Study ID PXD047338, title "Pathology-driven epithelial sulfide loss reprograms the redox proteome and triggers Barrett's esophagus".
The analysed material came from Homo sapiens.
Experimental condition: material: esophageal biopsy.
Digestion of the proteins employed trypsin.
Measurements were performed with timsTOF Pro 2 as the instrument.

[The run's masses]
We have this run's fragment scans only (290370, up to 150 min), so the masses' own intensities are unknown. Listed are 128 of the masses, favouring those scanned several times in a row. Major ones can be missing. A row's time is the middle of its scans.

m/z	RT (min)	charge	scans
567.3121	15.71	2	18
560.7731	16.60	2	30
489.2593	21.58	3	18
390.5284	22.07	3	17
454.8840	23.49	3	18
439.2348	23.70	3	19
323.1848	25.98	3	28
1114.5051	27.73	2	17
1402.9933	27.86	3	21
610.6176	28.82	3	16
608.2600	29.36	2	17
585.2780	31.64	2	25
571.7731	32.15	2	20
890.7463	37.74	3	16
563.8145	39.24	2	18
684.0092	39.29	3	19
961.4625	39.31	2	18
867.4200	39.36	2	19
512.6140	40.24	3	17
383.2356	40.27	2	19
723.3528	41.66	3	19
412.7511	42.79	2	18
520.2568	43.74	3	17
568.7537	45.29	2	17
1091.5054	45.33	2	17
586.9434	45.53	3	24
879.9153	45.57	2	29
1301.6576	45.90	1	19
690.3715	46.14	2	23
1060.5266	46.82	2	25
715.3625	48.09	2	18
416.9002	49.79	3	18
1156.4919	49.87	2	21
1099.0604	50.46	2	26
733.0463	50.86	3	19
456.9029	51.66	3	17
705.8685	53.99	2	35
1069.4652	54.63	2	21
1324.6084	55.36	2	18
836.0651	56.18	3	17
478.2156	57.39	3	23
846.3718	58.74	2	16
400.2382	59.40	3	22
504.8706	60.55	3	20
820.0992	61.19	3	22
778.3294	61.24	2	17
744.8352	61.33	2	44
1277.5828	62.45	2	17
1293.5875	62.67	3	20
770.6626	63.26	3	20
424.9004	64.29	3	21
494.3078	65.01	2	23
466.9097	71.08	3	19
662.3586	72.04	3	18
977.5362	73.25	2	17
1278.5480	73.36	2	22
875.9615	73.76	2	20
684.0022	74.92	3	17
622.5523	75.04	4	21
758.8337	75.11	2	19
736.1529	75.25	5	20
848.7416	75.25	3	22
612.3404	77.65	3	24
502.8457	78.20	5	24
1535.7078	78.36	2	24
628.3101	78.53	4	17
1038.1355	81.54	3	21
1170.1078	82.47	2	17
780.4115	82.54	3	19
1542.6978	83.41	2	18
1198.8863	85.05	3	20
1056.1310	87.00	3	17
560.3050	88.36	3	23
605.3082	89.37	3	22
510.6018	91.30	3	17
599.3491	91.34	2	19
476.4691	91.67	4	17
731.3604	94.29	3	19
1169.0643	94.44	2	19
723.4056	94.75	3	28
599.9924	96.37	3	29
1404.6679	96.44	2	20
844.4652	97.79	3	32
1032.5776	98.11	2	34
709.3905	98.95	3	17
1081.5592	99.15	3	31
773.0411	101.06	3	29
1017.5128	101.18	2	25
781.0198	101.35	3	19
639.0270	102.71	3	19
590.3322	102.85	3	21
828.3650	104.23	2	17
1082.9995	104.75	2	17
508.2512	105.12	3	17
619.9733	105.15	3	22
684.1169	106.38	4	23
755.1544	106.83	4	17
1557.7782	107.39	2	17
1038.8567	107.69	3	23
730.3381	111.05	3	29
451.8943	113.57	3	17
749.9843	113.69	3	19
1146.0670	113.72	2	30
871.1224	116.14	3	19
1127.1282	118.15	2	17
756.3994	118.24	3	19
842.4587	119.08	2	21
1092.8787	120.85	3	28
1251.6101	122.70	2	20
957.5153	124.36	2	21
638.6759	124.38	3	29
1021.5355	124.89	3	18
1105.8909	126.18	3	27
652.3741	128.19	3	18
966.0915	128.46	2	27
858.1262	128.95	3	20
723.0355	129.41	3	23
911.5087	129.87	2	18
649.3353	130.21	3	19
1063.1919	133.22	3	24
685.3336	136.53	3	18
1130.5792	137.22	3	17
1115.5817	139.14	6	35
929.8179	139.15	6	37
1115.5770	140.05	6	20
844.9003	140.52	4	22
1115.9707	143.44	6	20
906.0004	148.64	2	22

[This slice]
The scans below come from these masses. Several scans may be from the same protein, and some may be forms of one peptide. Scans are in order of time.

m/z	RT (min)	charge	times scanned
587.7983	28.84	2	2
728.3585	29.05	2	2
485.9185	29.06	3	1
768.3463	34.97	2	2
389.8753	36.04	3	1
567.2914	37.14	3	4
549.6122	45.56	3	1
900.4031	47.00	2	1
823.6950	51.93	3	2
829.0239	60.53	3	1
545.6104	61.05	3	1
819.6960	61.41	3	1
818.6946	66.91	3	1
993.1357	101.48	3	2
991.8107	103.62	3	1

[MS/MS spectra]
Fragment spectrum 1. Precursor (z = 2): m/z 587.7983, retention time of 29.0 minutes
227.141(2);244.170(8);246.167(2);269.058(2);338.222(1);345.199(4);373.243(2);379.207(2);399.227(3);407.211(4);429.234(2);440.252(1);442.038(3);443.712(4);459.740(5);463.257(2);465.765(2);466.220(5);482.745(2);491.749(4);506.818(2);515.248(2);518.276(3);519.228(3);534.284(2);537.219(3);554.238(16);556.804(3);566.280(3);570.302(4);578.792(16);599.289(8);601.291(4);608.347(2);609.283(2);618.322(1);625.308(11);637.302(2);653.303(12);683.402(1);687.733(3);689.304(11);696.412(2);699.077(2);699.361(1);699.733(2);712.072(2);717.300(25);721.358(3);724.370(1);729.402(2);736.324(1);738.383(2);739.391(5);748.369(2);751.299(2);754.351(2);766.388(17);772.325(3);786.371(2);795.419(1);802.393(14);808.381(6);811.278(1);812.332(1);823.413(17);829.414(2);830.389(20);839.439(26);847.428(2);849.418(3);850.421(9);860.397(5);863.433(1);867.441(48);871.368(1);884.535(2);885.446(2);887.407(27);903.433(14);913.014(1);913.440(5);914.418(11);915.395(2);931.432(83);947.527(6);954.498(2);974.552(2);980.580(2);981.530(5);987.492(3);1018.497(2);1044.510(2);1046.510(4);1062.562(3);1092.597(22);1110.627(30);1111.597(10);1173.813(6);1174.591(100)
Marked peaks:
m/z 1174.591: p
m/z 931.432: b_7
m/z 867.441: b_7-CH4SO
m/z 717.300: b_5
m/z 830.389: b_6
m/z 766.388: b_6-CH4SO
m/z 554.238: b_4
m/z 578.792: p-H2O^2
m/z 802.393: a_6
m/z 653.303: b_5-CH4SO
m/z 914.418: b_7-NH3
m/z 689.304: a_5
m/z 244.170: y_2
m/z 466.220: b_7^2
m/z 913.440: b_7-H2O
m/z 407.211: b_3
m/z 537.219: b_4-NH3
m/z 227.141: y_2-NH3
m/z 954.498: y_8-CH4SO
m/z 1018.497: y_8
m/z 379.207: a_3
Possible sequences:
- RYSM(ox)YLTPK	99%

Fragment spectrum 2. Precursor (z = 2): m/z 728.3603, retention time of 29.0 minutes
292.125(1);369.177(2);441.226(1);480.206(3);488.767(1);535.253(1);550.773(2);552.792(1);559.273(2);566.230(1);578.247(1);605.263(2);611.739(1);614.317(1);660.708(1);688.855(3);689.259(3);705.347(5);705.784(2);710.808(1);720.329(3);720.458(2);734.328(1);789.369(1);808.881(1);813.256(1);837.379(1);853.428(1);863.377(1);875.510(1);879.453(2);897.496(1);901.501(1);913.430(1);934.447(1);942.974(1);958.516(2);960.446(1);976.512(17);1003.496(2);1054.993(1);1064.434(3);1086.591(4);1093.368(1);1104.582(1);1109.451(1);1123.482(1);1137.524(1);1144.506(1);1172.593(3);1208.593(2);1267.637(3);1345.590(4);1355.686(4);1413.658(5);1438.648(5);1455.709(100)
Marked peaks:
m/z 1455.709: p
m/z 976.512: y_9
m/z 480.206: b_4
m/z 1267.637: y_11
m/z 958.516: y_9-H2O
m/z 879.453: y_8
m/z 1208.593: b_11
m/z 1104.582: y_10
m/z 552.792: y_10^2
m/z 488.767: y_9^2
Possible sequences:
- TSYQPSSPGRFTK	90%

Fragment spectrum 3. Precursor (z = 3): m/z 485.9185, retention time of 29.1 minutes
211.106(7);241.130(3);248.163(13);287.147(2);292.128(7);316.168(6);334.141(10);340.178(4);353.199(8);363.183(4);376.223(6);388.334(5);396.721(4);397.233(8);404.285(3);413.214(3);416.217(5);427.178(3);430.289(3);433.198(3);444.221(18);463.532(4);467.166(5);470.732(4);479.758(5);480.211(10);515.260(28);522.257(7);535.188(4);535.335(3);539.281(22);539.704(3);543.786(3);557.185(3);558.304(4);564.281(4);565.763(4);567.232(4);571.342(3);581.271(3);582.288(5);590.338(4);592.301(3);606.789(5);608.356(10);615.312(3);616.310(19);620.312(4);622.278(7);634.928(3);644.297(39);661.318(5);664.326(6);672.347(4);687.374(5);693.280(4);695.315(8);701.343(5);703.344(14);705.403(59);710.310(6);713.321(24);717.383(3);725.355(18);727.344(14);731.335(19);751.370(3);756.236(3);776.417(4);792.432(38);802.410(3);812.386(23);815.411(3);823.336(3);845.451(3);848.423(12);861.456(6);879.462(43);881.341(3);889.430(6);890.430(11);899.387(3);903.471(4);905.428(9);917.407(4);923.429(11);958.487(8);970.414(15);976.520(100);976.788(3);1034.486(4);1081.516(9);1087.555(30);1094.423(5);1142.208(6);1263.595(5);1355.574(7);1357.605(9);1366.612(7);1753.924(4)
Same neutral mass as scan 2, in a different charge state and at about the same time. The peaks in common include that scan's b_4, y_8 and y_9.
Marked peaks:
m/z 976.520: y_9
m/z 705.403: y_6
m/z 879.462: y_8
m/z 792.432: y_7
m/z 1087.555: y_10-NH3
m/z 248.163: y_2
m/z 608.356: y_5
m/z 334.141: b_3-H2O
m/z 480.211: b_4
m/z 353.199: y_6^2
m/z 522.257: b_10-H2O^2
m/z 861.456: y_8-H2O
m/z 479.758: y_9-H2O^2
m/z 396.721: y_7^2
m/z 590.338: y_5-H2O
m/z 543.786: y_10-H2O^2
Possible sequences:
- TSYQPSSPGRFTK	90%
Likely also present: SRAEAESWYQTK, charge 3, m/z 485.90; its peaks: b_4 444.221, b_5 515.260, y_4 539.281, b_6 644.297, b_7 731.335, b_8 917.407

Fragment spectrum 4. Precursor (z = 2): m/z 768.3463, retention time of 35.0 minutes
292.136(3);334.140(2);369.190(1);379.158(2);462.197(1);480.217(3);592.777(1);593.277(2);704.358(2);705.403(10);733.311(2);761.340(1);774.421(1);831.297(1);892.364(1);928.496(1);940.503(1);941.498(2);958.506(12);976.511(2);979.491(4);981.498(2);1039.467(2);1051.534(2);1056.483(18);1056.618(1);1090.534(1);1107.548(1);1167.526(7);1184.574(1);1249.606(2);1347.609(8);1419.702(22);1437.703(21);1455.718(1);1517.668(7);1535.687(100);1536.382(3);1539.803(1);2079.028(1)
Against scan 3, the neutral mass is about 79.94 Da heavier. The peaks in common include scan 3's b_4 and y_6. Moved by the same mass: that scan's y_9 to 1056.483.
Marked peaks:
m/z 1535.687: p
m/z 1056.483: y_9
m/z 958.506: y_9-H3PO4
m/z 705.403: y_6
m/z 1347.609: y_11
m/z 1167.526: y_10-NH3
m/z 480.217: b_4
m/z 1039.467: y_9-NH3
m/z 334.140: b_3-H2O
m/z 733.311: b_7-H3PO4
m/z 462.197: b_4-H2O
m/z 831.297: b_7
m/z 592.777: y_10^2
m/z 774.421: y_7-H3PO4
Possible sequences:
- TSYQPSS(ph)PGRFTK	80%
- TSYQPS(ph)SPGRFTK	10%
The fragments leave the site open.

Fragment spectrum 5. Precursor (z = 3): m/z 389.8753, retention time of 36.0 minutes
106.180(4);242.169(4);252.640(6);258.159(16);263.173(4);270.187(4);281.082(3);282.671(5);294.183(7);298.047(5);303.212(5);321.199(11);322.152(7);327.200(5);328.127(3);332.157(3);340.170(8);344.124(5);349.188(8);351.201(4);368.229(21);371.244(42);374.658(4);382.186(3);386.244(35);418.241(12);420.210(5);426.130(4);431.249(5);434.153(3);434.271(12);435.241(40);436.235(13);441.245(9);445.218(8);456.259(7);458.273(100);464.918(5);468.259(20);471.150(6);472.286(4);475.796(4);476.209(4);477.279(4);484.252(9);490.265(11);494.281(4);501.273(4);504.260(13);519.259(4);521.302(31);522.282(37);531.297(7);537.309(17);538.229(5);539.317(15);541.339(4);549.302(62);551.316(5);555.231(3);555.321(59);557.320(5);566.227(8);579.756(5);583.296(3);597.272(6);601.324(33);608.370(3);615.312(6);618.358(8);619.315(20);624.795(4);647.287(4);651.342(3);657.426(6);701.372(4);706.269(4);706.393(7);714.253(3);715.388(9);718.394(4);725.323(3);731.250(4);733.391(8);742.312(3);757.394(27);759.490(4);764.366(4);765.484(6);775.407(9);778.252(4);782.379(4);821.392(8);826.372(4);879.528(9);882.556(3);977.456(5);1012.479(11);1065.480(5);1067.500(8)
Marked peaks:
m/z 458.273: y_4-CH4SO
m/z 549.302: b_5
m/z 555.321: y_5-CH4SO
m/z 435.241: y_3
m/z 386.244: b_4
m/z 601.324: y_5-H2O
m/z 368.229: b_4-H2O
m/z 619.315: y_5
m/z 504.260: y_4-H2O
m/z 775.407: y_7-CH4SO
m/z 484.252: y_8^2
m/z 715.388: b_7-H2O
m/z 349.188: int. KGY
m/z 733.391: b_7
m/z 821.392: y_7-H2O
m/z 531.297: b_5-H2O
m/z 322.152: y_2
m/z 420.210: y_7^2
m/z 782.379: y_6
m/z 764.366: y_6-H2O
Possible sequences:
- SLKGYPSLM(ox)R	98%

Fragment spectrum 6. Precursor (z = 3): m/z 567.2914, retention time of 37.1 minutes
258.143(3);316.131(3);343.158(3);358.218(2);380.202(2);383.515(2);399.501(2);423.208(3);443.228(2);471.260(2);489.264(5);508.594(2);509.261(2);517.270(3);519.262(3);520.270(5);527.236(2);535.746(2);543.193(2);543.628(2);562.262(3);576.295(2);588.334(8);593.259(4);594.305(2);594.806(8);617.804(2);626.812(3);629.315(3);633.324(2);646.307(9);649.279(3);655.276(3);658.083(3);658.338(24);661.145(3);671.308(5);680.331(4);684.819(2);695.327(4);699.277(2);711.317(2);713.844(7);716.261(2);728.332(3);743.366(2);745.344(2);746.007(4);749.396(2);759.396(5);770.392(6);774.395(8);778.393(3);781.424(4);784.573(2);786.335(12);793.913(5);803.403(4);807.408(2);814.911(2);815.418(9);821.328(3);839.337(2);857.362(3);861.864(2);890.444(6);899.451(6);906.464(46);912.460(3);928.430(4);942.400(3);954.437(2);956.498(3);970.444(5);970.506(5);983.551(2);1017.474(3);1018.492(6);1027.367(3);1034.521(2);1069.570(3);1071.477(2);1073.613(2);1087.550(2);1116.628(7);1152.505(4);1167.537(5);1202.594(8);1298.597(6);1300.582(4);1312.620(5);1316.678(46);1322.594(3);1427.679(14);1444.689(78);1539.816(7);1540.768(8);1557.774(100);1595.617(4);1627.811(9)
Marked peaks:
m/z 1557.774: y_13
m/z 1444.689: y_12
m/z 658.338: y_11^2
m/z 1427.679: y_12-NH3
m/z 588.334: y_5
m/z 1540.768: y_13-NH3
m/z 774.395: y_7
m/z 713.844: y_12-H2O^2
m/z 770.392: y_13-H2O^2
m/z 489.264: y_4
m/z 343.158: int. VDQ
m/z 814.911: y_14^2
m/z 471.260: y_4-H2O
m/z 594.305: y_10^2
Possible sequences:
- AALEQREQDAVDQVK	99%
Likely also present: VQFLEQQNK, charge 2, m/z 567.30; its peaks: y_4 517.270, y_6 759.396, y_7 906.464, y_8 1034.521

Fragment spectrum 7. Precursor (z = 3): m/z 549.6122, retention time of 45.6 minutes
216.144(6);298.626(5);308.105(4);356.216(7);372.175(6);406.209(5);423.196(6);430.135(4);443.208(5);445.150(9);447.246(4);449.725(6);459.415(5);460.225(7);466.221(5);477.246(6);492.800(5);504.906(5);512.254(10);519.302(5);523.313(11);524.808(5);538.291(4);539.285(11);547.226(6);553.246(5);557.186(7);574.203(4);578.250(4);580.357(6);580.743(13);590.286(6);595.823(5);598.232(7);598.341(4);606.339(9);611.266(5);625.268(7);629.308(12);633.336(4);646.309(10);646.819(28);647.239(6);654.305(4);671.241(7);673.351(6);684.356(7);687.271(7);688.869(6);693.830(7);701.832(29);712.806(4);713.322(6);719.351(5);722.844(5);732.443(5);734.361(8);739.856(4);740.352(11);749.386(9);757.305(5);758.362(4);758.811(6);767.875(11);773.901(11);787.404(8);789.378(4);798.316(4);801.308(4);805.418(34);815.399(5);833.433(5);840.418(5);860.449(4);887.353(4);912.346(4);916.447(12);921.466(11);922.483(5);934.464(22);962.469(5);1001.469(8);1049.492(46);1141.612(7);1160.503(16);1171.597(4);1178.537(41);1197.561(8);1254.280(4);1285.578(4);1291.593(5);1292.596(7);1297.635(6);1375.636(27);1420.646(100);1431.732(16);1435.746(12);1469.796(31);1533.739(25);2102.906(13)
Marked peaks:
m/z 1420.646: y_11
m/z 1049.492: y_8
m/z 1178.537: y_9
m/z 805.418: y_6
m/z 701.832: y_11-H2O^2
m/z 1533.739: y_12
m/z 934.464: y_7
m/z 1160.503: y_9-H2O
m/z 916.447: y_7-H2O
m/z 646.309: y_10^2
m/z 787.404: y_6-H2O
m/z 356.216: b_3
m/z 1292.596: y_10 M+1
m/z 460.225: y_3-NH3
m/z 477.246: y_3
m/z 372.175: int. EIE
m/z 1291.593: y_10
m/z 598.341: b_5
m/z 758.362: y_12-H2O^2
Possible sequences:
- IIEIEDEAEKW(ox)QK	75%

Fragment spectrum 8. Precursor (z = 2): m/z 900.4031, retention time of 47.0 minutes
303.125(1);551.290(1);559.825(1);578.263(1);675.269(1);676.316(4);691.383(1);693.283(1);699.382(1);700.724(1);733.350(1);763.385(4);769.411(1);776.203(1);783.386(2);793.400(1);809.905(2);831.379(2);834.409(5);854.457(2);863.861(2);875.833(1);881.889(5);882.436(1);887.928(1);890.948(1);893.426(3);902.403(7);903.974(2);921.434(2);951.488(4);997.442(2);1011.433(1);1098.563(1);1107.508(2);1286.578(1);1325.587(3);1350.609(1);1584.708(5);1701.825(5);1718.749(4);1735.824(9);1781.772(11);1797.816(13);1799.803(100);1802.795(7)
Marked peaks:
m/z 1799.803: p
m/z 1584.708: y_14
m/z 834.409: y_7
m/z 763.385: y_6
m/z 1107.508: y_9
m/z 921.434: y_8
m/z 303.125: b_3
m/z 693.283: b_7
m/z 1350.609: y_12
m/z 551.290: y_4
m/z 675.269: b_7-H2O
Possible sequences:
- TNSFGGEWSAPDTM(ox)KR	90%

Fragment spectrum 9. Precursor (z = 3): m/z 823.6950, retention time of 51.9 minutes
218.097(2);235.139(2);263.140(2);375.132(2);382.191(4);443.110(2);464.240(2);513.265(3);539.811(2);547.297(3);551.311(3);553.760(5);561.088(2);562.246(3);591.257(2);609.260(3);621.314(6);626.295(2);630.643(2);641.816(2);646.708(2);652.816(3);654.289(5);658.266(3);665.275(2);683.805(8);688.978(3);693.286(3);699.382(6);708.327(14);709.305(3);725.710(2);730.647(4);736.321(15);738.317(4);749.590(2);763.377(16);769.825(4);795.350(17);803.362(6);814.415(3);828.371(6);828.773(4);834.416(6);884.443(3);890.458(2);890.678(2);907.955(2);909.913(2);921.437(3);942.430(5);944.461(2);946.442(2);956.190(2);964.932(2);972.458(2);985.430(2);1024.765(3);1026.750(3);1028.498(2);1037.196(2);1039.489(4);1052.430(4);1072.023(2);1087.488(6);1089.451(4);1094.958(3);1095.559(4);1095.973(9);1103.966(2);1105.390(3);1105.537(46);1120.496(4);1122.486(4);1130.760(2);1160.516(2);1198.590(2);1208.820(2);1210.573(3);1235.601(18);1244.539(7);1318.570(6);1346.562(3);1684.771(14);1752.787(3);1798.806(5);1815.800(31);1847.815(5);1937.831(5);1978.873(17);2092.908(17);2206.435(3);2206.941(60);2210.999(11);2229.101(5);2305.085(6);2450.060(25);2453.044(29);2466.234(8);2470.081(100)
Compared with scan 8, the neutral mass is about 669.27 Da heavier. Recurring here: that scan's y_6, y_7 and y_8.
Marked peaks:
m/z 2206.941: y_19
m/z 1815.800: y_16
m/z 2092.908: y_18
m/z 1978.873: y_17
m/z 763.377: y_6
m/z 736.321: y_19^3
m/z 683.805: y_12^2
m/z 1318.570: a_12
m/z 699.382: y_6-CH4SO
m/z 834.416: y_7
m/z 553.760: y_9-NH3^2
m/z 654.289: b_5
m/z 738.317: b_6-NH3
m/z 382.191: y_6^2
m/z 1094.958: y_19-H2O^2
m/z 921.437: y_8
m/z 1346.562: b_12
m/z 626.295: a_5
m/z 1103.966: y_19^2
m/z 263.140: b_2
m/z 1160.516: b_10
Possible sequences:
- YVNNYTNSFGGEW(ox)SAPDTM(ox)KR	85%
- YVNNYTNSFGGEW(ox)SAP(ox)DTMKR	5%
The fragments leave the site open.

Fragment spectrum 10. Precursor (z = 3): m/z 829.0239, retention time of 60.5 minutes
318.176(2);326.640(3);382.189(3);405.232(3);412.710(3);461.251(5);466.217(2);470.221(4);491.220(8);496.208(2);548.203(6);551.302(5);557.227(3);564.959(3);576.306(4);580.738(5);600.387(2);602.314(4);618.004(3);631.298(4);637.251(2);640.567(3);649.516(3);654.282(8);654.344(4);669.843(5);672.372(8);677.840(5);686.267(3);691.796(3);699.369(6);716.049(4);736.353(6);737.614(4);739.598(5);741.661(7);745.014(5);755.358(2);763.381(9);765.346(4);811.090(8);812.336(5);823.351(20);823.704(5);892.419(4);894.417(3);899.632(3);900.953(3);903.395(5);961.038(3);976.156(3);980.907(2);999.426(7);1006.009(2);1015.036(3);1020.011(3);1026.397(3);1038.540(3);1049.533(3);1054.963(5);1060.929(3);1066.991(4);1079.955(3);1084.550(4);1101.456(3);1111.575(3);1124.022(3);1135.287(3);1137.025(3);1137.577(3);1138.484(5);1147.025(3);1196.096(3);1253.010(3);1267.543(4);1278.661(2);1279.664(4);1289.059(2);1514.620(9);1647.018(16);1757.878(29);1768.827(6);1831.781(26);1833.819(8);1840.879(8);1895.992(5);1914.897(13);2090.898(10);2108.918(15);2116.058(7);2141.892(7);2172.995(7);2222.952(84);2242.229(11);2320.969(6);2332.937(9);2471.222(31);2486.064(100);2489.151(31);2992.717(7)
Marked peaks: -
Possible sequences: not identified

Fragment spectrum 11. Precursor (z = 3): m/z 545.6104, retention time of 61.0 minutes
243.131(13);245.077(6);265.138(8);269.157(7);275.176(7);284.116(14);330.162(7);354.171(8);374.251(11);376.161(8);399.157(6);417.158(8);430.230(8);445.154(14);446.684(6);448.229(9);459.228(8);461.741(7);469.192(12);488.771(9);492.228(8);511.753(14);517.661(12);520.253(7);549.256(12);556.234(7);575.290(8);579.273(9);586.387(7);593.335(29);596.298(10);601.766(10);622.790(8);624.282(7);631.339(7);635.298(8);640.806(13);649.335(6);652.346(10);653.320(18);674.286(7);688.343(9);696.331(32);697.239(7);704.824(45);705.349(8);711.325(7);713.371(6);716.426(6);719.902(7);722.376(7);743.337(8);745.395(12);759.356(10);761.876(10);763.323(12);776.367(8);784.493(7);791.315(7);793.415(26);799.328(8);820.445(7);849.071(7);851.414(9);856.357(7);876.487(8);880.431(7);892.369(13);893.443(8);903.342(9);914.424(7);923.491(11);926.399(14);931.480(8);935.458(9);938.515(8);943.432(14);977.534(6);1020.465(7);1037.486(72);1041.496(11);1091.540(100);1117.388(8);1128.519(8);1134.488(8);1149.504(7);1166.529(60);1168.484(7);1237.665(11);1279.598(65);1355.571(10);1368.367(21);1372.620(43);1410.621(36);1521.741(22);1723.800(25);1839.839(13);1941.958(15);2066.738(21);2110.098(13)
Marked peaks:
m/z 1037.486: y_8
m/z 1279.598: y_10
m/z 1166.529: y_9
m/z 704.824: y_11^2
m/z 696.331: y_11-NH3^2
m/z 593.335: y_4
m/z 793.415: y_6
m/z 1521.741: y_12
m/z 445.154: int. EDEA
m/z 705.349: y_5-NH3
m/z 275.176: y_2
m/z 461.741: y_7^2
m/z 1149.504: y_9-NH3
m/z 722.376: y_5
m/z 1020.465: y_8-NH3
m/z 713.371: b_6
Possible sequences:
- IIEIEDEAEKW(kyn)QK	90%

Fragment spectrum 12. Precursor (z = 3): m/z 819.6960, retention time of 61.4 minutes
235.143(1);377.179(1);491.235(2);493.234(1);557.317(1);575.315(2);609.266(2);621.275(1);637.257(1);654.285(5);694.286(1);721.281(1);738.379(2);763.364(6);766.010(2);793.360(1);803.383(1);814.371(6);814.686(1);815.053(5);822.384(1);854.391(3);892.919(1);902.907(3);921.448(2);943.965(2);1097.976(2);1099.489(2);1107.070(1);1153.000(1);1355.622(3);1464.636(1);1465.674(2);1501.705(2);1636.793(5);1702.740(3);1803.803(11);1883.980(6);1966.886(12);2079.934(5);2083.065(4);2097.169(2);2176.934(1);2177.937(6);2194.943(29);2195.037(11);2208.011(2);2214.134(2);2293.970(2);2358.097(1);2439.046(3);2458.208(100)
Marked peaks:
m/z 2194.943: y_19
m/z 1966.886: y_17
m/z 1803.803: y_16
m/z 2177.937: y_19-NH3
m/z 763.364: y_6
m/z 654.285: b_5
m/z 1702.740: y_15
m/z 1097.976: y_19^2
m/z 2293.970: y_20
m/z 921.448: y_8
m/z 637.257: b_5-NH3
m/z 377.179: b_3
m/z 2176.934: y_19-H2O
m/z 235.143: a_2
Possible sequences:
- YVNNYTNSFGGEW(kyn)SAPDTM(ox)KR	35%

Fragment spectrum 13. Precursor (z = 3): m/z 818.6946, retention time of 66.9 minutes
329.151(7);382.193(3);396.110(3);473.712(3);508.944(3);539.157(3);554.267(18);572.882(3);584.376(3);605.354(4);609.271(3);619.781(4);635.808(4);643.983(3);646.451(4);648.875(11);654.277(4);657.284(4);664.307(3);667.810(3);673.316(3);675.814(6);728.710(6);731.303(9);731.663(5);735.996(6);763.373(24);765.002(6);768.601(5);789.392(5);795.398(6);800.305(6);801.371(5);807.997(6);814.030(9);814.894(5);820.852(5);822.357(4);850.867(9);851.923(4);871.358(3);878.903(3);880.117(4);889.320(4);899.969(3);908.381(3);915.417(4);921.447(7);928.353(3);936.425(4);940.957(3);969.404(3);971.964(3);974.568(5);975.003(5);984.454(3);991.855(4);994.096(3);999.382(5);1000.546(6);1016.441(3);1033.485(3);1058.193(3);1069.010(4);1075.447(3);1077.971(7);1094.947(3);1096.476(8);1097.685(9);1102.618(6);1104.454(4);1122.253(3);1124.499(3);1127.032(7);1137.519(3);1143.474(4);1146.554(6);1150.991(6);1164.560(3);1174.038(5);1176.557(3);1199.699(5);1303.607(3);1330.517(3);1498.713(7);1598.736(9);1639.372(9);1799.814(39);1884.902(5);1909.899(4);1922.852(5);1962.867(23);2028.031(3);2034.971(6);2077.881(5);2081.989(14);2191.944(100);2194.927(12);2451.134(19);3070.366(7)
Marked peaks:
m/z 2191.944: y_19
m/z 1799.814: y_16
m/z 763.373: y_6
m/z 1962.867: y_17
m/z 554.267: y_9^2
m/z 1096.476: y_19^2
m/z 921.447: y_8
m/z 675.814: y_12^2
m/z 2077.881: y_18
m/z 1104.454: b_9
m/z 1143.474: b_10-H2O
m/z 1330.517: b_12-NH3
m/z 382.193: y_6^2
Possible sequences:
- YVNN(deam)YTNSFGGEWSAPDTM(ox)KR	25%
- YVN(deam)NYTNSFGGEWSAPDTM(ox)KR	25%
- YVNNYTN(deam)SFGGEWSAPDTM(ox)KR	20%
The fragments leave the site open.

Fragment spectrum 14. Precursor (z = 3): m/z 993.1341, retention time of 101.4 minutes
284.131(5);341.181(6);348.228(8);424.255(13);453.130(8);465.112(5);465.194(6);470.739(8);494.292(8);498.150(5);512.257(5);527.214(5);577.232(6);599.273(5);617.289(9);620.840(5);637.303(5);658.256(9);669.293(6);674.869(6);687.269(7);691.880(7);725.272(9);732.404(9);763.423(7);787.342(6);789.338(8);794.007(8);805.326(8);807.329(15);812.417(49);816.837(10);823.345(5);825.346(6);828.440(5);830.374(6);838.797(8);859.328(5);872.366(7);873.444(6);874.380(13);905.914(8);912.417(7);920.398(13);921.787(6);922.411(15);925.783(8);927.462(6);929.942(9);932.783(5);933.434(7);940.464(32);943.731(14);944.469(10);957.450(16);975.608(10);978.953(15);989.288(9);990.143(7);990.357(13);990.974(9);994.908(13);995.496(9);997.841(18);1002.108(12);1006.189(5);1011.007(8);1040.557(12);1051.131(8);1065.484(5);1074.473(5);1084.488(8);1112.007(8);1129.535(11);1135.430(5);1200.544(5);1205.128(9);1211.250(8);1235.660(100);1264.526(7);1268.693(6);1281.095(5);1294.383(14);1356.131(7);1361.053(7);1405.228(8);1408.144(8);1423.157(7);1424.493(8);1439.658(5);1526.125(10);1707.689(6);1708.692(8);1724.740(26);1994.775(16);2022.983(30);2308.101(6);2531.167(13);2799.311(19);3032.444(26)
Marked peaks:
m/z 1235.660: y_12
m/z 812.417: y_8
m/z 940.464: y_9
m/z 1724.740: b_15-H2O
m/z 424.255: int. PVVQ
m/z 732.404: y_14^2
m/z 1084.488: b_9
m/z 494.292: y_4
m/z 470.739: y_9^2
m/z 669.293: b_5
m/z 825.346: b_7-H2O
m/z 674.869: y_13^2
m/z 1439.658: y_26^2
Possible sequences:
- VW(kyn)EYSSSIQNSDNDLPVVQGSSSFSLK	35%

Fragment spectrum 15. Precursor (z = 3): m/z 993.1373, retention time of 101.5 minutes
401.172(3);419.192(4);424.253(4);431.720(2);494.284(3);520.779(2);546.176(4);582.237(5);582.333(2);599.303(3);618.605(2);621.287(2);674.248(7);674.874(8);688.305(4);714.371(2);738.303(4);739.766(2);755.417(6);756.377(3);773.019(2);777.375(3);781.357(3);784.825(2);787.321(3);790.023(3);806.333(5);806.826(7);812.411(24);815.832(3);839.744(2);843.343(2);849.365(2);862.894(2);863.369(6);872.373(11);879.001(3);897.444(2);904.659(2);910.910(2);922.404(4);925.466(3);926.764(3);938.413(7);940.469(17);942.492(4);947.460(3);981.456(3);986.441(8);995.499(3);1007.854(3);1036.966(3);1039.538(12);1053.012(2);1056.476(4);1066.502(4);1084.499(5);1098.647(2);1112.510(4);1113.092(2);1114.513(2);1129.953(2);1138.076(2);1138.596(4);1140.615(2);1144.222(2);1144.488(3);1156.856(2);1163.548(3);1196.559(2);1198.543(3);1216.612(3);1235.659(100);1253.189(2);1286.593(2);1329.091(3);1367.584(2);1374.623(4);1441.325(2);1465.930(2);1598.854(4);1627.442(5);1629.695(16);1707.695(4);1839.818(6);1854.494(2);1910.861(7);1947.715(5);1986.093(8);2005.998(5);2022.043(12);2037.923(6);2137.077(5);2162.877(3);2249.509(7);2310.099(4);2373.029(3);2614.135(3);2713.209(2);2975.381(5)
Marked peaks:
m/z 1235.659: y_12
m/z 812.411: y_8
m/z 940.469: y_9
m/z 1629.695: b_14
m/z 1039.538: y_10
m/z 674.874: y_13^2
m/z 938.413: b_8-H2O
m/z 2037.923: b_18
m/z 1839.818: b_16
m/z 1084.499: b_9
m/z 1138.596: y_11
m/z 738.303: b_6-H2O
m/z 424.253: int. PVVQ
m/z 419.192: b_3
m/z 1066.502: b_9-H2O
m/z 2614.135: b_24-NH3
m/z 947.460: y_18^2
m/z 1198.543: b_10
m/z 843.343: b_7
Possible sequences:
- VW(kyn)EYSSSIQNSDNDLPVVQGSSSFSLK	40%

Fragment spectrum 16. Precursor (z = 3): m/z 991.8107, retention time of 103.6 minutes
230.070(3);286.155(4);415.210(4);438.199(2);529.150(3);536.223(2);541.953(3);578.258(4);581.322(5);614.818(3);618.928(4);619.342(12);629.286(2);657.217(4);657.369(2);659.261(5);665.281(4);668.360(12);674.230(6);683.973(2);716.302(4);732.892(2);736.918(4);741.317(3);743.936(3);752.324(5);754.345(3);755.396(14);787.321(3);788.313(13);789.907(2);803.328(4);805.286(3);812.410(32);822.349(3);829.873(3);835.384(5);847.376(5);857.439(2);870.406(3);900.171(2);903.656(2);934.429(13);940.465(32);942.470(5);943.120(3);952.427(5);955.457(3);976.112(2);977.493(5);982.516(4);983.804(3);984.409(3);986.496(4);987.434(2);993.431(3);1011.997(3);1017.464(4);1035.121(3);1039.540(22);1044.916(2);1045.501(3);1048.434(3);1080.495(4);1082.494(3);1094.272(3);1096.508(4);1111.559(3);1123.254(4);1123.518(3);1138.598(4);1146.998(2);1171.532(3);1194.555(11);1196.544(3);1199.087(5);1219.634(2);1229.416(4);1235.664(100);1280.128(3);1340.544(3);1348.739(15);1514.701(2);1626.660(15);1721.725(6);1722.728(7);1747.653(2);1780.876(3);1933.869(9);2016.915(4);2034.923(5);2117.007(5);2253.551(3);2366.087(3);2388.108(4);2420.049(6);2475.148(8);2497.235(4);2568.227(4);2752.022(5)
Marked peaks:
m/z 1235.664: y_12
m/z 812.410: y_8
m/z 940.465: y_9
m/z 1039.540: y_10
m/z 1348.739: y_13
m/z 755.396: y_7
m/z 934.429: b_8-H2O
m/z 668.360: y_6
m/z 1194.555: b_10
m/z 1722.728: b_15-NH3 M+1
m/z 1721.725: b_15-NH3
m/z 752.324: b_6
m/z 581.322: y_5
m/z 952.427: b_8
m/z 1138.598: y_11
m/z 665.281: b_5
m/z 2016.915: b_18-NH3
m/z 1080.495: b_9
m/z 286.155: b_2
m/z 578.258: b_4
m/z 1280.128: y_24^2
m/z 1111.559: y_21^2
Possible sequences:
- VWEYSSSIQNSDNDLPVVQGSSSFSLK	99%

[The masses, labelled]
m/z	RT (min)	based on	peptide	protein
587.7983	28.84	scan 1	RYSM(ox)YLTPK	TRIM29
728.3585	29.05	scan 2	TSYQPSSPGRFTK	TRIM29
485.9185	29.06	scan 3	TSYQPSSPGRFTK	TRIM29
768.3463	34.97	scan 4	TSYQPSS(ph)PGRFTK (site uncertain)	TRIM29
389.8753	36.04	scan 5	SLKGYPSLM(ox)R	TRIM29
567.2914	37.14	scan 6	AALEQREQDAVDQVK	TRIM29
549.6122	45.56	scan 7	IIEIEDEAEKW(ox)QK (uncertain)	TRIM29, if the peptide is right
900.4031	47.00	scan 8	TNSFGGEWSAPDTM(ox)KR	TRIM29
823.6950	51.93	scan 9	YVNNYTNSFGGEW(ox)SAPDTM(ox)KR (site uncertain)	TRIM29
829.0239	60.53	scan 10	not assigned	-
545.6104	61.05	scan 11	IIEIEDEAEKW(kyn)QK	TRIM29
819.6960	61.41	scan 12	YVNNYTNSFGGEW(kyn)SAPDTM(ox)KR (only a guess)	TRIM29, if the peptide is right
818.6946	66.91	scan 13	YVNN(deam)YTNSFGGEWSAPDTM(ox)KR (only a guess)	TRIM29, if the peptide is right
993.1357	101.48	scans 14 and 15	VW(kyn)EYSSSIQNSDNDLPVVQGSSSFSLK (only a guess)	TRIM29, if the peptide is right
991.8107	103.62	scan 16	VWEYSSSIQNSDNDLPVVQGSSSFSLK	TRIM29

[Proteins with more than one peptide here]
- Scans 1, 2, 3, 4, 5, 6, 8, 9, 11 and 16: 8 peptides of Tripartite motif-containing protein 29 (TRIM29, Q14134). These scans cover residues 282-294, 330-344, 450-478, 483-495 and 516-549 of its 588 residues. Scans 7, 12, 13, 14 and 15 may belong here too.